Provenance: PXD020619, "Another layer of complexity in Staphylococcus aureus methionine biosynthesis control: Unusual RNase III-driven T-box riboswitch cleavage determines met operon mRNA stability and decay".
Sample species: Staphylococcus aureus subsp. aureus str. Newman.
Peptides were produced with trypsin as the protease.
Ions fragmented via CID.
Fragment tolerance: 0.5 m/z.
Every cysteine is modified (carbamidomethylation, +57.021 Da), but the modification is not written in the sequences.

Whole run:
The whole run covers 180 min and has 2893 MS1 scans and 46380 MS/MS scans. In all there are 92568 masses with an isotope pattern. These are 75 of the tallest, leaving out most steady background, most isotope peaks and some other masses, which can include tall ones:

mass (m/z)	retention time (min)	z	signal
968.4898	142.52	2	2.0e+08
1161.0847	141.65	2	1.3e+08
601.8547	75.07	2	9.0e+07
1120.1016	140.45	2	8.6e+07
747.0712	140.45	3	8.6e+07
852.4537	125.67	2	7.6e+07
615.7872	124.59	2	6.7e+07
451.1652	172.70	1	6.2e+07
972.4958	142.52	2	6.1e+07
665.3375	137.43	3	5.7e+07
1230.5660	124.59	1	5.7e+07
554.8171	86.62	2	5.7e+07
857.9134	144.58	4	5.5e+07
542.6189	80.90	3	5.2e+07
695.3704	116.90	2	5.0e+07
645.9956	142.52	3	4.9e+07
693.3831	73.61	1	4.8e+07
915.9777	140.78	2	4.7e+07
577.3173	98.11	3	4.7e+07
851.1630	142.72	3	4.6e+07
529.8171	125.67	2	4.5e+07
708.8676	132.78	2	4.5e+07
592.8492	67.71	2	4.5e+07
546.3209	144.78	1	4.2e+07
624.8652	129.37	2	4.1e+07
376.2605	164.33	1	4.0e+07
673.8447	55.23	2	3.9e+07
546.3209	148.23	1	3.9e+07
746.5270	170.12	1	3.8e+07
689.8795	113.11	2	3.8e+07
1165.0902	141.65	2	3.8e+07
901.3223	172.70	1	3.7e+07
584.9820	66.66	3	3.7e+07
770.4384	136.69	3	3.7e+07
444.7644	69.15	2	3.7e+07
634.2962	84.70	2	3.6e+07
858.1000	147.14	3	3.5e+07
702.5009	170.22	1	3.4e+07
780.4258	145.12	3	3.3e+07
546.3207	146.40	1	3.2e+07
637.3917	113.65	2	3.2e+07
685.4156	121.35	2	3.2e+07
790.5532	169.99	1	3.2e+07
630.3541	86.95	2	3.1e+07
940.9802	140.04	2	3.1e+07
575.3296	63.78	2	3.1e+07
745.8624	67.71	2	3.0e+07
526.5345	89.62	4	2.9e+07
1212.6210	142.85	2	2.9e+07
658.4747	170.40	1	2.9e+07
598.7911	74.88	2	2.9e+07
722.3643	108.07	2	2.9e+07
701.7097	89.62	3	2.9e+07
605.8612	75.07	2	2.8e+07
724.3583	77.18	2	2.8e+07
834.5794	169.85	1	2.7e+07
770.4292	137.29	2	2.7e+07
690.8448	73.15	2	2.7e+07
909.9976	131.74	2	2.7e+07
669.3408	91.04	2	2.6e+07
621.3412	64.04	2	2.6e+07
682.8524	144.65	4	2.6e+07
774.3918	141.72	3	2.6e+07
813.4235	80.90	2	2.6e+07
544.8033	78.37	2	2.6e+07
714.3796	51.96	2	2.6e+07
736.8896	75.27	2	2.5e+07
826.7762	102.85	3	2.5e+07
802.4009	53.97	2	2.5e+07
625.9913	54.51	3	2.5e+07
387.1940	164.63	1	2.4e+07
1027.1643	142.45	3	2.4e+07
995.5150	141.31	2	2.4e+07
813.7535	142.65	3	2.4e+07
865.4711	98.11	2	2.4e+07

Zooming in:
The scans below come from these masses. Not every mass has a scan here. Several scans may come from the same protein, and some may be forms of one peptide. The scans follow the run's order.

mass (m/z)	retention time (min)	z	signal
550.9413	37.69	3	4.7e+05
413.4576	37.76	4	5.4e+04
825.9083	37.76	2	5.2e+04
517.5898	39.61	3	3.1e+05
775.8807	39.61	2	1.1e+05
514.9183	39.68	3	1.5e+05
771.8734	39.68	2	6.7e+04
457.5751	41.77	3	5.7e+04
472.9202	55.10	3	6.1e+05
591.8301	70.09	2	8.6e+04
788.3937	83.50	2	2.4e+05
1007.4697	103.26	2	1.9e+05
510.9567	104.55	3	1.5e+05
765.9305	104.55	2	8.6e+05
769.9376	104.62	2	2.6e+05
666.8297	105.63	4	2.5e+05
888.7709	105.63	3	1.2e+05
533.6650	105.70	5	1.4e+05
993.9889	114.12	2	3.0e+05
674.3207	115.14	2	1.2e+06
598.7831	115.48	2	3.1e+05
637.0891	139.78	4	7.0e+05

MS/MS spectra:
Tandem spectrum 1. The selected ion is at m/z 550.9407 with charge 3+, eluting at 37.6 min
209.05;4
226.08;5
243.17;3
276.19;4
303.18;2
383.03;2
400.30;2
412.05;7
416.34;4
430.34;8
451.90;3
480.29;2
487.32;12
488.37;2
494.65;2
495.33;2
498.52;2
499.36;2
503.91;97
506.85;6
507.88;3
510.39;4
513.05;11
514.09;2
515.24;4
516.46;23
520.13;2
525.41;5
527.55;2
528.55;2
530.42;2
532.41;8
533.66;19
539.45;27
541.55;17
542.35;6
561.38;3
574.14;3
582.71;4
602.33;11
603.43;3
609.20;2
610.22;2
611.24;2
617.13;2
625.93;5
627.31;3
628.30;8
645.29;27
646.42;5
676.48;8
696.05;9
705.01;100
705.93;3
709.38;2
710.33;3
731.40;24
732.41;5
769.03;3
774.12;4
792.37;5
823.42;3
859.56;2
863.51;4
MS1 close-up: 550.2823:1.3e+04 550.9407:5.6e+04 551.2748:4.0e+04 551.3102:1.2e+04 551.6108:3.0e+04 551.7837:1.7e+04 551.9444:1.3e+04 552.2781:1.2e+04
Marked peaks: 303.18 is y2; 416.34 is y3; 487.32 is y4; 602.33 is y5; 731.40 is y6; 859.56 is y7; 430.34 is y7^2; 503.91 is y8^2; 561.38 is y9^2; 625.93 is y10^2; 676.48 is y11^2; 705.01 is y12^2; 769.03 is y13^2; 513.05 is y13^3; 243.17 is b2; 530.42 is b5; 645.29 is b6; 792.37 is b7; 525.41 is b9^2; 696.05 is y12-H2O^2; 627.31 is b6-H2O; 628.30 is b6-NH3; 516.46 is b9-H2O^2; 488.37 is y4+i; 603.43 is y5+i; 646.42 is b6+i; 732.41 is y6+i
First choice: NKGTEDFKEDAIQR
Assignment confidence: high, 99%
Next best: n/a
From: Allophanate hydrolase subunit 2 (NWMN_0686, A0A0H3KF20)

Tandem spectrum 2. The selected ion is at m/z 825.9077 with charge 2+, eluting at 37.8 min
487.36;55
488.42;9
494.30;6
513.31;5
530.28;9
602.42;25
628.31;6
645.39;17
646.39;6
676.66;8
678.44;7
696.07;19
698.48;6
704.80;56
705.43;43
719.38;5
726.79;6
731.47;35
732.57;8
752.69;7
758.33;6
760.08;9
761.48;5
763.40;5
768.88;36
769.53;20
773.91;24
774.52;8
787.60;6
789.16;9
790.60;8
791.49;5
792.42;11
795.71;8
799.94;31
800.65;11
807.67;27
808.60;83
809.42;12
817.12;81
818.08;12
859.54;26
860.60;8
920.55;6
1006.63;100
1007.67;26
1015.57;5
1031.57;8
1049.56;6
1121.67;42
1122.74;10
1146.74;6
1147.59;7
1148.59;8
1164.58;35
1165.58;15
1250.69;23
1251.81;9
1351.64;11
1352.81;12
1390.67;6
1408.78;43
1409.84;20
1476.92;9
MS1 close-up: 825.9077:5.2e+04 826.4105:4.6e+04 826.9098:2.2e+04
Same neutral mass as scan 1, in a different charge state and at about the same time. Shared peaks include that scan's b7, y4, y5, y6, y7, y11^2, y12^2 and y13^2.
Marked peaks: 487.36 is y4; 602.42 is y5; 731.47 is y6; 859.54 is y7; 1006.63 is y8; 1121.67 is y9; 1250.69 is y10; 1351.64 is y11; 676.66 is y11^2; 1408.78 is y12; 704.80 is y12^2; 768.88 is y13^2; 530.28 is b5; 645.39 is b6; 792.42 is b7; 920.55 is b8; 1049.56 is b9; 1164.58 is b10; 1476.92 is b13; 1390.67 is y12-H2O; 696.07 is y12-H2O^2; 760.08 is y13-H2O^2; 513.31 is b5-NH3; 628.31 is b6-NH3; 774.52 is b7-H2O; 1031.57 is b9-H2O; 1146.74 is b10-H2O; 1147.59 is b10-NH3; 817.12 is precursor-H2O^2; 488.42 is y4+i; 646.39 is b6+i; 732.57 is y6+i; 860.60 is y7+i; 1007.67 is y8+i; 1122.74 is y9+i; 1165.58 is b10+i; 1251.81 is y10+i; 1409.84 is y12+i
First choice: NKGTEDFKEDAIQR
Assignment confidence: high, 99%
Next best: n/a
From: Allophanate hydrolase subunit 2 (NWMN_0686, A0A0H3KF20)

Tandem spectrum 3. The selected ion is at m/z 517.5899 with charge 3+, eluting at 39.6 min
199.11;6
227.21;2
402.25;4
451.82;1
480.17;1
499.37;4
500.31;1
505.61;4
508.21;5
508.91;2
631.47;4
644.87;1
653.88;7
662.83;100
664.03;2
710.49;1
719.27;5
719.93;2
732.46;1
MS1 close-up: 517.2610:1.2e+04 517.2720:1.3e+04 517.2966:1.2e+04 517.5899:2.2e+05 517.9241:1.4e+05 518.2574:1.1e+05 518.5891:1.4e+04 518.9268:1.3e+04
Marked peaks: 631.47 is y5; 662.83 is y12^2; 719.27 is y13^2; 227.21 is b2; 653.88 is y12-H2O^2; 199.11 is a2
First choice: LIGGCCGTTPEHIK[Label:13C(6)15N(2)]
Assignment confidence: fairly high, 90%
Next best: n/a
From: 5-methyltetrahydrofolate-homocysteine methyltransferase (metH, A0A0H3KAS5)

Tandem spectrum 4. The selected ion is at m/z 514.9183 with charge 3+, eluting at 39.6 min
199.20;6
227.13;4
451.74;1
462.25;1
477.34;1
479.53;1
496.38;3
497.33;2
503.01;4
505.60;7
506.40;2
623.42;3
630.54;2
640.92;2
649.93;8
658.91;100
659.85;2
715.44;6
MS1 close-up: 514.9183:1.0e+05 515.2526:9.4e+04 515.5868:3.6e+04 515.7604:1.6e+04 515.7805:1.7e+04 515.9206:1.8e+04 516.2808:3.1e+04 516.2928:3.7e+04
Compared with scan 3, the neutral mass is about 8.01 Da lighter. The peaks in common include scan 3's b2. Shifted by that mass, divided by the ion's charge: that scan's y5 to 623.42, y12^2 to 658.91, y13^2 to 715.44.
Marked peaks: 623.42 is y5; 658.91 is y12^2; 715.44 is y13^2; 227.13 is b2; 649.93 is y12-H2O^2
First choice: LIGGCCGTTPEHIK
Assignment confidence: fairly high, 90%
Next best: n/a
From: 5-methyltetrahydrofolate-homocysteine methyltransferase (metH, A0A0H3KAS5)

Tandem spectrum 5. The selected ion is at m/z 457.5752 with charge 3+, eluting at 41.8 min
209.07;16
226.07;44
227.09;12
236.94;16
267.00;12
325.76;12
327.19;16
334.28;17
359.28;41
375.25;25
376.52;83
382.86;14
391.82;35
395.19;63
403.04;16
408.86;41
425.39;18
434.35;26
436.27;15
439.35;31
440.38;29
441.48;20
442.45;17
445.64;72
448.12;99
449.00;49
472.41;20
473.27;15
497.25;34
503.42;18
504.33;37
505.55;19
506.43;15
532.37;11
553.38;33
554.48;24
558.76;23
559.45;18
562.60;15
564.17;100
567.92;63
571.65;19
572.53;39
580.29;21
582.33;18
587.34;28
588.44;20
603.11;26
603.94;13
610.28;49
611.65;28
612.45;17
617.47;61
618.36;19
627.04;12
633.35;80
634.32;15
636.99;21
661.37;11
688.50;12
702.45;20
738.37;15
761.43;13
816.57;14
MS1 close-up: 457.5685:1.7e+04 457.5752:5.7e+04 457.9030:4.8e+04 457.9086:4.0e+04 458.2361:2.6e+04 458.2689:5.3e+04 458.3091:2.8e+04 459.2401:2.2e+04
Marked peaks: 375.25 is y3; 504.33 is y4; 633.35 is y5; 761.43 is y6; 503.42 is y8^2; 567.92 is y9^2; 617.47 is y10^2; 497.25 is b4; 610.28 is b5; 738.37 is b6; 434.35 is b7^2; 634.32 is y5+i
First choice: HVEMLKEESIR
Assignment confidence: high, 99%
Next best: n/a
From: Uncharacterized protein (NWMN_0039, A0A0H3K673)

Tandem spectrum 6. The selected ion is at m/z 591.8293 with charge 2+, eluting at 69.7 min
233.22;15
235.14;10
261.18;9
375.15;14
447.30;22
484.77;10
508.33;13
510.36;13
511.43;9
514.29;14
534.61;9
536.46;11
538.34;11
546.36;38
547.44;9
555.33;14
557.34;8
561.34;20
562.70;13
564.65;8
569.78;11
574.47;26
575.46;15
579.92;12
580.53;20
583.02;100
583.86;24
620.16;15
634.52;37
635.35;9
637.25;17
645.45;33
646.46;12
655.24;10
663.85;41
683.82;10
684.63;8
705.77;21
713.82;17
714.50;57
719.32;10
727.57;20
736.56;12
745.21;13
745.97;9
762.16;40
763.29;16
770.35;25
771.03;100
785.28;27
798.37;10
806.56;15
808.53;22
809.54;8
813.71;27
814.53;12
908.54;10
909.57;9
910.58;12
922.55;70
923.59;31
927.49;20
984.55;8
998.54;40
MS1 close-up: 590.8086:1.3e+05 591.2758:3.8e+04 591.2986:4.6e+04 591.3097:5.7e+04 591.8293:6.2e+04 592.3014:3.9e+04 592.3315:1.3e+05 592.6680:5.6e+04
Marked peaks: 447.30 is y4; 546.36 is y5; 645.45 is y6; 808.53 is y7; 922.55 is y8; 261.18 is b2; 375.15 is b3; 538.34 is b4; 736.56 is b6; 233.22 is a2; 510.36 is a4; 583.02 is precursor-H2O^2; 547.44 is y5+i; 646.46 is y6+i; 809.54 is y7+i; 923.59 is y8+i
First choice: FINYVVSNVK
Assignment confidence: high, 99%
Next best: n/a
From: SAP domain protein (NWMN_2053, A0A0H3KI24)

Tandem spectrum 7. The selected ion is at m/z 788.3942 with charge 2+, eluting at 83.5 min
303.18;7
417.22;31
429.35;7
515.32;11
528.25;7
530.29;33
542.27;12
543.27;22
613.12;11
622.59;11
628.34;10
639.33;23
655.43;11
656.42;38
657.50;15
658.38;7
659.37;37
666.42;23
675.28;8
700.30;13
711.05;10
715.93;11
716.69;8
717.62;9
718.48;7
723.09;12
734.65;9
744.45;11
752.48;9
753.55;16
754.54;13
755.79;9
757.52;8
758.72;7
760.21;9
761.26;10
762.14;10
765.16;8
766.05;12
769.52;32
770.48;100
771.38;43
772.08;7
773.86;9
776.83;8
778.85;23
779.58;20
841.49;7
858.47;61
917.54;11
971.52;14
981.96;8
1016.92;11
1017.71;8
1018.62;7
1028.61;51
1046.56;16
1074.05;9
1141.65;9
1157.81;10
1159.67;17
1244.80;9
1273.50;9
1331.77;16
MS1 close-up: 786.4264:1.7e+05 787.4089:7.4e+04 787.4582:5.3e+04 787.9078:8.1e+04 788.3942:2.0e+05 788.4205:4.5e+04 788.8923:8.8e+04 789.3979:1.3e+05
Marked peaks: 303.18 is y2; 417.22 is y3; 530.29 is y4; 659.37 is y5; 858.47 is y7; 971.52 is y8; 1028.61 is y9; 1331.77 is y12; 666.42 is y12^2; 723.09 is y13^2; 917.54 is b9; 1046.56 is b10; 1159.67 is b11; 1273.50 is b12; 841.49 is y7-NH3; 700.30 is b7-H2O; 1141.65 is b11-H2O; 779.58 is precursor-H2O^2
First choice: MLSSEGLAQELNQR
Assignment confidence: high, 99%
Next best: n/a
From: Ribosomal RNA large subunit methyltransferase H (rlmH, A6QD63)

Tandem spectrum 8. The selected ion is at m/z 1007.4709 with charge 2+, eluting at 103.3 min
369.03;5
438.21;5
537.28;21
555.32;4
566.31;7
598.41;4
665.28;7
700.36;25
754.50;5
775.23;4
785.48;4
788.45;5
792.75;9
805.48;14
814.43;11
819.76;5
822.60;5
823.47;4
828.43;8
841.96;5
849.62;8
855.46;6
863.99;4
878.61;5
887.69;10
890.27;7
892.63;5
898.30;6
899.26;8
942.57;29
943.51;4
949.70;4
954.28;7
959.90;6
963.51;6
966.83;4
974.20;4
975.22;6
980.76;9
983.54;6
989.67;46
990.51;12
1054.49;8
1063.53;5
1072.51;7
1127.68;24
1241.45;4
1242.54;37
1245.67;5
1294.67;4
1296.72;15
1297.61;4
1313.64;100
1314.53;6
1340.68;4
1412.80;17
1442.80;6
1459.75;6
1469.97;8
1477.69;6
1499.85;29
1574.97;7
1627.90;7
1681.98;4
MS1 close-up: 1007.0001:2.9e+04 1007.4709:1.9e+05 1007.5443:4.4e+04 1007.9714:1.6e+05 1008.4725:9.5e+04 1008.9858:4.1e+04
Marked peaks: 537.28 is y4; 700.36 is y5; 828.43 is y6; 942.57 is y7; 1127.68 is y9; 1242.54 is y10; 1313.64 is y11; 1412.80 is y12; 1499.85 is y13; 1627.90 is y14; 814.43 is y14^2; 863.99 is y15^2; 887.69 is b9; 1072.51 is b11; 1477.69 is b14; 1681.98 is b16; 805.48 is y14-H2O^2; 754.50 is b8-H2O; 983.54 is b10-H2O; 1054.49 is b11-H2O; 1459.75 is b14-H2O; 1296.72 is b13-H2O or y11-NH3; 943.51 is y7+i
First choice: EASVQSVADNANQYGFWK
Assignment confidence: high, 99%
Next best: n/a
From: Uncharacterized protein (NWMN_0039, A0A0H3K673)

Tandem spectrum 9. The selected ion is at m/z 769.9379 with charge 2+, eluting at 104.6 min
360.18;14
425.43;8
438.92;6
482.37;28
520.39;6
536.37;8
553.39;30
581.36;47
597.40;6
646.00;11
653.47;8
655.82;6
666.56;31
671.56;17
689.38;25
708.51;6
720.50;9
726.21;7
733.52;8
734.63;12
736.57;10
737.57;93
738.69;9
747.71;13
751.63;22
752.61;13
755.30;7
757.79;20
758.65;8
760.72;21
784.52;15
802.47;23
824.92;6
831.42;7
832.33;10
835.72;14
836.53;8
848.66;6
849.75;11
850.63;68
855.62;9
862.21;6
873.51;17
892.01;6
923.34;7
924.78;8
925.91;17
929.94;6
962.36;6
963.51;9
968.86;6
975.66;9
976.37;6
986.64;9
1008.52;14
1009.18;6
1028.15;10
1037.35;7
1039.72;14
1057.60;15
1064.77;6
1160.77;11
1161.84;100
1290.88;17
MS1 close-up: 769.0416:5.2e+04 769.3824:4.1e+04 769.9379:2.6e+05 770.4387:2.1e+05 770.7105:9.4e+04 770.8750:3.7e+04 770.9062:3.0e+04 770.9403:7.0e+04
Marked peaks: 425.43 is y4; 482.37 is y5; 553.39 is y6; 666.56 is y7; 737.57 is y8; 850.63 is y9; 1064.77 is y11; 1161.84 is y12; 581.36 is y12^2; 1290.88 is y13; 646.00 is y13^2; 689.38 is b6; 802.47 is b7; 873.51 is b8; 986.64 is b9; 1057.60 is b10; 536.37 is y6-NH3; 720.50 is y8-NH3; 360.18 is b3-H2O; 784.52 is b7-H2O; 855.62 is b8-H2O; 1039.72 is b10-H2O; 738.69 is y8+i
First choice: FTEPTLIALAGGNVK[Label:13C(6)15N(2)]
Assignment confidence: high, 99%
Next best: n/a
From: Allophanate hydrolase subunit 2 (NWMN_0686, A0A0H3KF20)

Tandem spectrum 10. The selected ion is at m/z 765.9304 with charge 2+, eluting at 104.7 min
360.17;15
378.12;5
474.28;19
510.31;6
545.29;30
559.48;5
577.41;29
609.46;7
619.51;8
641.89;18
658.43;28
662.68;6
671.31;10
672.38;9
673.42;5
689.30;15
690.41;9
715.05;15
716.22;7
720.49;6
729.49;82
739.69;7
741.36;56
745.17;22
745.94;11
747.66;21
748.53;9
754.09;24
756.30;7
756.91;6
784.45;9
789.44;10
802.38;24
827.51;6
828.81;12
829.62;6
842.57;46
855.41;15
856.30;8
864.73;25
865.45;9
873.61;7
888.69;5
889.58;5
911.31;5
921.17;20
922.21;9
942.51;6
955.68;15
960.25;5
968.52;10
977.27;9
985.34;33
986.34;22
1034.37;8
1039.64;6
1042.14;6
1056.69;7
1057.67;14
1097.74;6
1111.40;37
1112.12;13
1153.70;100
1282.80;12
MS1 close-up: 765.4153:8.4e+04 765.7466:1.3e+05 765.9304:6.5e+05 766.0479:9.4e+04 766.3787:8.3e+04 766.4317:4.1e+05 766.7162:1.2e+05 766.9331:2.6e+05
Relative to scan 9, the neutral mass is about 8.02 Da lighter. Recurring here: that scan's b6, b7, b8 and b10. Shifted by that mass: scan 9's y5 to 474.28, y6 to 545.29, y7 to 658.43, y8 to 729.49, y9 to 842.57.
Marked peaks: 474.28 is y5; 545.29 is y6; 658.43 is y7; 729.49 is y8; 842.57 is y9; 955.68 is y10; 1056.69 is y11; 1153.70 is y12; 577.41 is y12^2; 1282.80 is y13; 641.89 is y13^2; 378.12 is b3; 689.30 is b6; 802.38 is b7; 873.61 is b8; 1057.67 is b10; 671.31 is b6-H2O; 784.45 is b7-H2O; 855.41 is b8-H2O; 968.52 is b9-H2O; 360.17 is y3 or b3-H2O; 756.91 is precursor-H2O^2; 690.41 is b6+i; 856.30 is b8-H2O+i
First choice: FTEPTLIALAGGNVK
Assignment confidence: high, 99%
Next best: n/a
From: Allophanate hydrolase subunit 2 (NWMN_0686, A0A0H3KF20)

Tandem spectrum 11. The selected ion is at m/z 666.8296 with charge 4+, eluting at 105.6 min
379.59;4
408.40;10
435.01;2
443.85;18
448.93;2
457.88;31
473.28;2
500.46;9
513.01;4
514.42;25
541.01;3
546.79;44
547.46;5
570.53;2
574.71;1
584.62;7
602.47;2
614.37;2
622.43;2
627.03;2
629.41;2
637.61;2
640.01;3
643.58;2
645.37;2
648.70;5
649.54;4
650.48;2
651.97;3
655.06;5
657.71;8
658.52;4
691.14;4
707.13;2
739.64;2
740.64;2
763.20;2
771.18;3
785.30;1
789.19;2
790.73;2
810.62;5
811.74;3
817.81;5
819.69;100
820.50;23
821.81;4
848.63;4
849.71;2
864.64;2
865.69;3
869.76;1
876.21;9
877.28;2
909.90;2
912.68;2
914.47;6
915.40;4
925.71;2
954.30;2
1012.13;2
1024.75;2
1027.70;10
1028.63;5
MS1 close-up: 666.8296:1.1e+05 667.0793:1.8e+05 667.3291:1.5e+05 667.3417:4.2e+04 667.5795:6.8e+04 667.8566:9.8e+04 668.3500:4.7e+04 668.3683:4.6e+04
Marked peaks: 602.47 is y5; 739.64 is y6; 810.62 is y7; 691.14 is y13^2; 771.18 is y14^2; 819.69 is y15^2; 546.79 is y15^3; 876.21 is y16^2; 925.71 is y17^2; 954.30 is y18^2; 643.58 is b5; 408.40 is b7^2; 914.47 is b8; 457.88 is b8^2; 1027.70 is b9; 514.42 is b9^2 or y14^3; 811.74 is y7+i; 915.40 is b8+i; 1028.63 is b9+i
First choice: RGYEHDGVIPCGALDTLAHEIANR
Assignment confidence: high, 99%
Next best: n/a
From: Allophanate hydrolase subunit 2 (NWMN_0686, A0A0H3KF20)

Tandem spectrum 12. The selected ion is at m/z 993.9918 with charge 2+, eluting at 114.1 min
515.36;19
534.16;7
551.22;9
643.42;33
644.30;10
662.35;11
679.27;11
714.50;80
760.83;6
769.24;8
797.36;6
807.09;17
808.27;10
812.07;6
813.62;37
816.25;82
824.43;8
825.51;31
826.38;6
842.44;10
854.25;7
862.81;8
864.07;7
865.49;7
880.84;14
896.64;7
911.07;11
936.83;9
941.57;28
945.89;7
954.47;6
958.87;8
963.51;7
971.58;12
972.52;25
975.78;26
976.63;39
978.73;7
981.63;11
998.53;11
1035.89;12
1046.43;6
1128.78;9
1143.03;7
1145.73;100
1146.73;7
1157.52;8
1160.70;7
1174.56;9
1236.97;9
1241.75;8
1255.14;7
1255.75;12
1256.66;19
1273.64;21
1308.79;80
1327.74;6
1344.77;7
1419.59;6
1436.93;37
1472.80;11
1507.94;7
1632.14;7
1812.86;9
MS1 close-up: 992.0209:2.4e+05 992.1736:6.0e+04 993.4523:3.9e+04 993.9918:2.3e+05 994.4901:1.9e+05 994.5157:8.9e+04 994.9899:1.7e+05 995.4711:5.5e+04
Marked peaks: 515.36 is y4; 643.42 is y5; 714.50 is y6; 813.62 is y7; 941.57 is y8; 998.53 is y9; 1145.73 is y10; 1308.79 is y11; 1436.93 is y12; 1507.94 is y13; 551.22 is b5; 679.27 is b6; 842.44 is b7; 1046.43 is b9; 1174.56 is b10; 1273.64 is b11; 1344.77 is b12; 1472.80 is b13; 1812.86 is b16; 981.63 is y9-NH3; 1128.78 is y10-NH3; 534.16 is b5-NH3; 662.35 is b6-NH3; 824.43 is b7-H2O; 825.51 is b7-NH3; 971.58 is b8-H2O; 972.52 is b8-NH3; 1157.52 is b10-NH3; 1255.75 is b11-H2O; 1256.66 is b11-NH3; 1327.74 is b12-NH3; 644.30 is y5+i; 826.38 is b7-NH3+i; 1146.73 is y10+i
First choice: YSDNAQYFGQVAQNLIR
Assignment confidence: high, 99%
Next best: n/a
From: 5-methyltetrahydrofolate-homocysteine methyltransferase (metH, A0A0H3KAS5)

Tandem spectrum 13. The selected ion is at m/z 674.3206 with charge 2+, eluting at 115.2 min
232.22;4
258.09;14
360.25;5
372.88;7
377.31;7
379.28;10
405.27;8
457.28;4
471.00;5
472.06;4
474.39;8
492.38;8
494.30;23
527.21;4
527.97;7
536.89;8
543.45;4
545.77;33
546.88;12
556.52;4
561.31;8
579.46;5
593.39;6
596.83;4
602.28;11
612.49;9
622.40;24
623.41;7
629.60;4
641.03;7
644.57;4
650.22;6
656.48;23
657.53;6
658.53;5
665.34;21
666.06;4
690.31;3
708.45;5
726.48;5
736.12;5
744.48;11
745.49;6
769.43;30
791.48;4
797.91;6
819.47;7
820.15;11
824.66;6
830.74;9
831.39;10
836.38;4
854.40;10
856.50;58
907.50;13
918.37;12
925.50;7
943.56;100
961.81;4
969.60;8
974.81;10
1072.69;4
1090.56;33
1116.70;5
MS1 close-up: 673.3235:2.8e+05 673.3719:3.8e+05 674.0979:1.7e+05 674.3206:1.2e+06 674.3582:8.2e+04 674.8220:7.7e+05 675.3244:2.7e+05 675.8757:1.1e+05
Marked peaks: 232.22 is y2; 379.28 is y3; 494.30 is y4; 622.40 is y5; 769.43 is y6; 856.50 is y7; 943.56 is y8; 1090.56 is y9; 545.77 is y9^2; 602.28 is y10^2; 258.09 is b3; 405.27 is b4; 492.38 is b5; 579.46 is b6; 726.48 is b7; 854.40 is b8; 969.60 is b9; 1116.70 is b10; 925.50 is y8-H2O; 474.39 is b5-H2O; 561.31 is b6-H2O; 708.45 is b7-H2O; 836.38 is b8-H2O; 377.31 is a4; 665.34 is precursor-H2O^2; 623.41 is y5+i
First choice: SGLFSSFQDFGR
Assignment confidence: high, 99%
Next best: n/a
From: Allophanate hydrolase subunit 2 (NWMN_0686, A0A0H3KF20)

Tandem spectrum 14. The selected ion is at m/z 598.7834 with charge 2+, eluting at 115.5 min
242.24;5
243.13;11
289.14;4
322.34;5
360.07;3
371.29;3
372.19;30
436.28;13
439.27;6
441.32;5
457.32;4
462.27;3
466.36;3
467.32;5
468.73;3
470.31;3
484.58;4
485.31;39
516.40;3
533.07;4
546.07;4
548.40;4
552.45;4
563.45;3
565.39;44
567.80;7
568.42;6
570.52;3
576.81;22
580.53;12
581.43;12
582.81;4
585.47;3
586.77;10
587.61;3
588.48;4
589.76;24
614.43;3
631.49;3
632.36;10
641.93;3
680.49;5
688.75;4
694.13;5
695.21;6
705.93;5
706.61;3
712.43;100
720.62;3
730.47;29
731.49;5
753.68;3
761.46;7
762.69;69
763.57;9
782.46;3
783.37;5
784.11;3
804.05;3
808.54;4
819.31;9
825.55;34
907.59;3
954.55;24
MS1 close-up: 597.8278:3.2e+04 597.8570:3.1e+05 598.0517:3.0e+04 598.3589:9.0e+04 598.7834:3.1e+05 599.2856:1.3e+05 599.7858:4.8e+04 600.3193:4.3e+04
Marked peaks: 322.34 is y2; 436.28 is y3; 565.39 is y4; 712.43 is y5; 825.55 is y6; 954.55 is y7; 243.13 is b2; 372.19 is b3; 485.31 is b4; 632.36 is b5; 761.46 is b6; 548.40 is y4-NH3; 808.54 is y6-NH3; 467.32 is b4-H2O; 614.43 is b5-H2O; 457.32 is a4; 589.76 is precursor-H2O^2
First choice: [Delta:H(2)C(2)]-TDELFENFR
Assignment confidence: fairly high, 90%
Next best: n/a
From: Uncharacterized N-acetyltransferase SAV1176 (SAV1176, Q931T2) (or a close relative)

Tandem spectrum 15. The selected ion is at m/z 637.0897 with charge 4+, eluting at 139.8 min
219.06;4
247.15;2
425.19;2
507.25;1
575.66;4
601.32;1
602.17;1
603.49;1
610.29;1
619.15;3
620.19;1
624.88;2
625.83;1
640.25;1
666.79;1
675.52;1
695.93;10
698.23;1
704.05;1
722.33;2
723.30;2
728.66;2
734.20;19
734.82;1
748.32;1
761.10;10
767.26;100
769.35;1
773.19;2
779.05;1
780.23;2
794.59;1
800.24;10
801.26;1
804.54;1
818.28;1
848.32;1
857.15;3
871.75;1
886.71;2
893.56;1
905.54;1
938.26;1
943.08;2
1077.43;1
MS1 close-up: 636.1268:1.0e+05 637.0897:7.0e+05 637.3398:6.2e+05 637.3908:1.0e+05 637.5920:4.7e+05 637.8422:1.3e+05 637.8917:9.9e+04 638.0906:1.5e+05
Marked peaks: 695.93 is y17^3; 734.20 is y18^3; 767.26 is y19^3; 800.24 is y20^3; 247.15 is b2; 219.06 is a2
First choice: FVVDSILHDIKPYITELHYDK
Assignment confidence: high, 99%
Next best: n/a
From: isochorismate synthase (NWMN_0912, A0A0H3KFK7)

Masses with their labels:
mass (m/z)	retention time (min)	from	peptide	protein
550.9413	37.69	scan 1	NKGTEDFKEDAIQR	Allophanate hydrolase subunit 2 (A0A0H3KF20)
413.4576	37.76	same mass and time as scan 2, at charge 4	NKGTEDFKEDAIQR	Allophanate hydrolase subunit 2 (A0A0H3KF20)
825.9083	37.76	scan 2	NKGTEDFKEDAIQR	Allophanate hydrolase subunit 2 (A0A0H3KF20)
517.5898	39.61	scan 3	LIGGCCGTTPEHIK[Label:13C(6)15N(2)]	metH
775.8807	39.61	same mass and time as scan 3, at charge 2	LIGGCCGTTPEHIK[Label:13C(6)15N(2)]	metH
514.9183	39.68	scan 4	LIGGCCGTTPEHIK	metH
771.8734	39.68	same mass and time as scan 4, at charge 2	LIGGCCGTTPEHIK	metH
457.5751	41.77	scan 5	HVEMLKEESIR	Uncharacterized protein (A0A0H3K673)
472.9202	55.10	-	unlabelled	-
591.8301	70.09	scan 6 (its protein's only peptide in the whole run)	FINYVVSNVK	SAP domain protein (A0A0H3KI24) (rests on one peptide)
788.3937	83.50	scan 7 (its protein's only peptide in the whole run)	MLSSEGLAQELNQR	rlmH (rests on one peptide)
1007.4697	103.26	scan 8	EASVQSVADNANQYGFWK	Uncharacterized protein (A0A0H3K673)
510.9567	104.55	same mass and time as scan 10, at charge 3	FTEPTLIALAGGNVK	Allophanate hydrolase subunit 2 (A0A0H3KF20)
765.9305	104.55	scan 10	FTEPTLIALAGGNVK	Allophanate hydrolase subunit 2 (A0A0H3KF20)
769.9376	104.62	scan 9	FTEPTLIALAGGNVK[Label:13C(6)15N(2)]	Allophanate hydrolase subunit 2 (A0A0H3KF20)
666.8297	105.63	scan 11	RGYEHDGVIPCGALDTLAHEIANR	Allophanate hydrolase subunit 2 (A0A0H3KF20)
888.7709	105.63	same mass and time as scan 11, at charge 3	RGYEHDGVIPCGALDTLAHEIANR	Allophanate hydrolase subunit 2 (A0A0H3KF20)
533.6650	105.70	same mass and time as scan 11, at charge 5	RGYEHDGVIPCGALDTLAHEIANR	Allophanate hydrolase subunit 2 (A0A0H3KF20)
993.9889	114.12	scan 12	YSDNAQYFGQVAQNLIR	metH
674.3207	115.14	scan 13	SGLFSSFQDFGR	Allophanate hydrolase subunit 2 (A0A0H3KF20)
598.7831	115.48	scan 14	[Delta:H(2)C(2)]-TDELFENFR	SAV1176 (or a close relative)
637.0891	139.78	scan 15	FVVDSILHDIKPYITELHYDK	isochorismate synthase (A0A0H3KFK7)

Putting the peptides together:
- Scans 1, 2, 9, 10, 11 and 13: 4 peptides of Allophanate hydrolase subunit 2 (NWMN_0686, A0A0H3KF20). These scans cover residues 8-43, 65-79 and 197-210 of its 334 residues.
- Scans 3, 4 and 12: 2 peptides of 5-methyltetrahydrofolate-homocysteine methyltransferase (metH, A0A0H3KAS5). These scans cover residues 242-258 and 263-276 of its 613 residues.
- Scans 5 and 8: 2 peptides of Uncharacterized protein (NWMN_0039, A0A0H3K673). These scans cover residues 487-497 and 825-842 of its 1050 residues.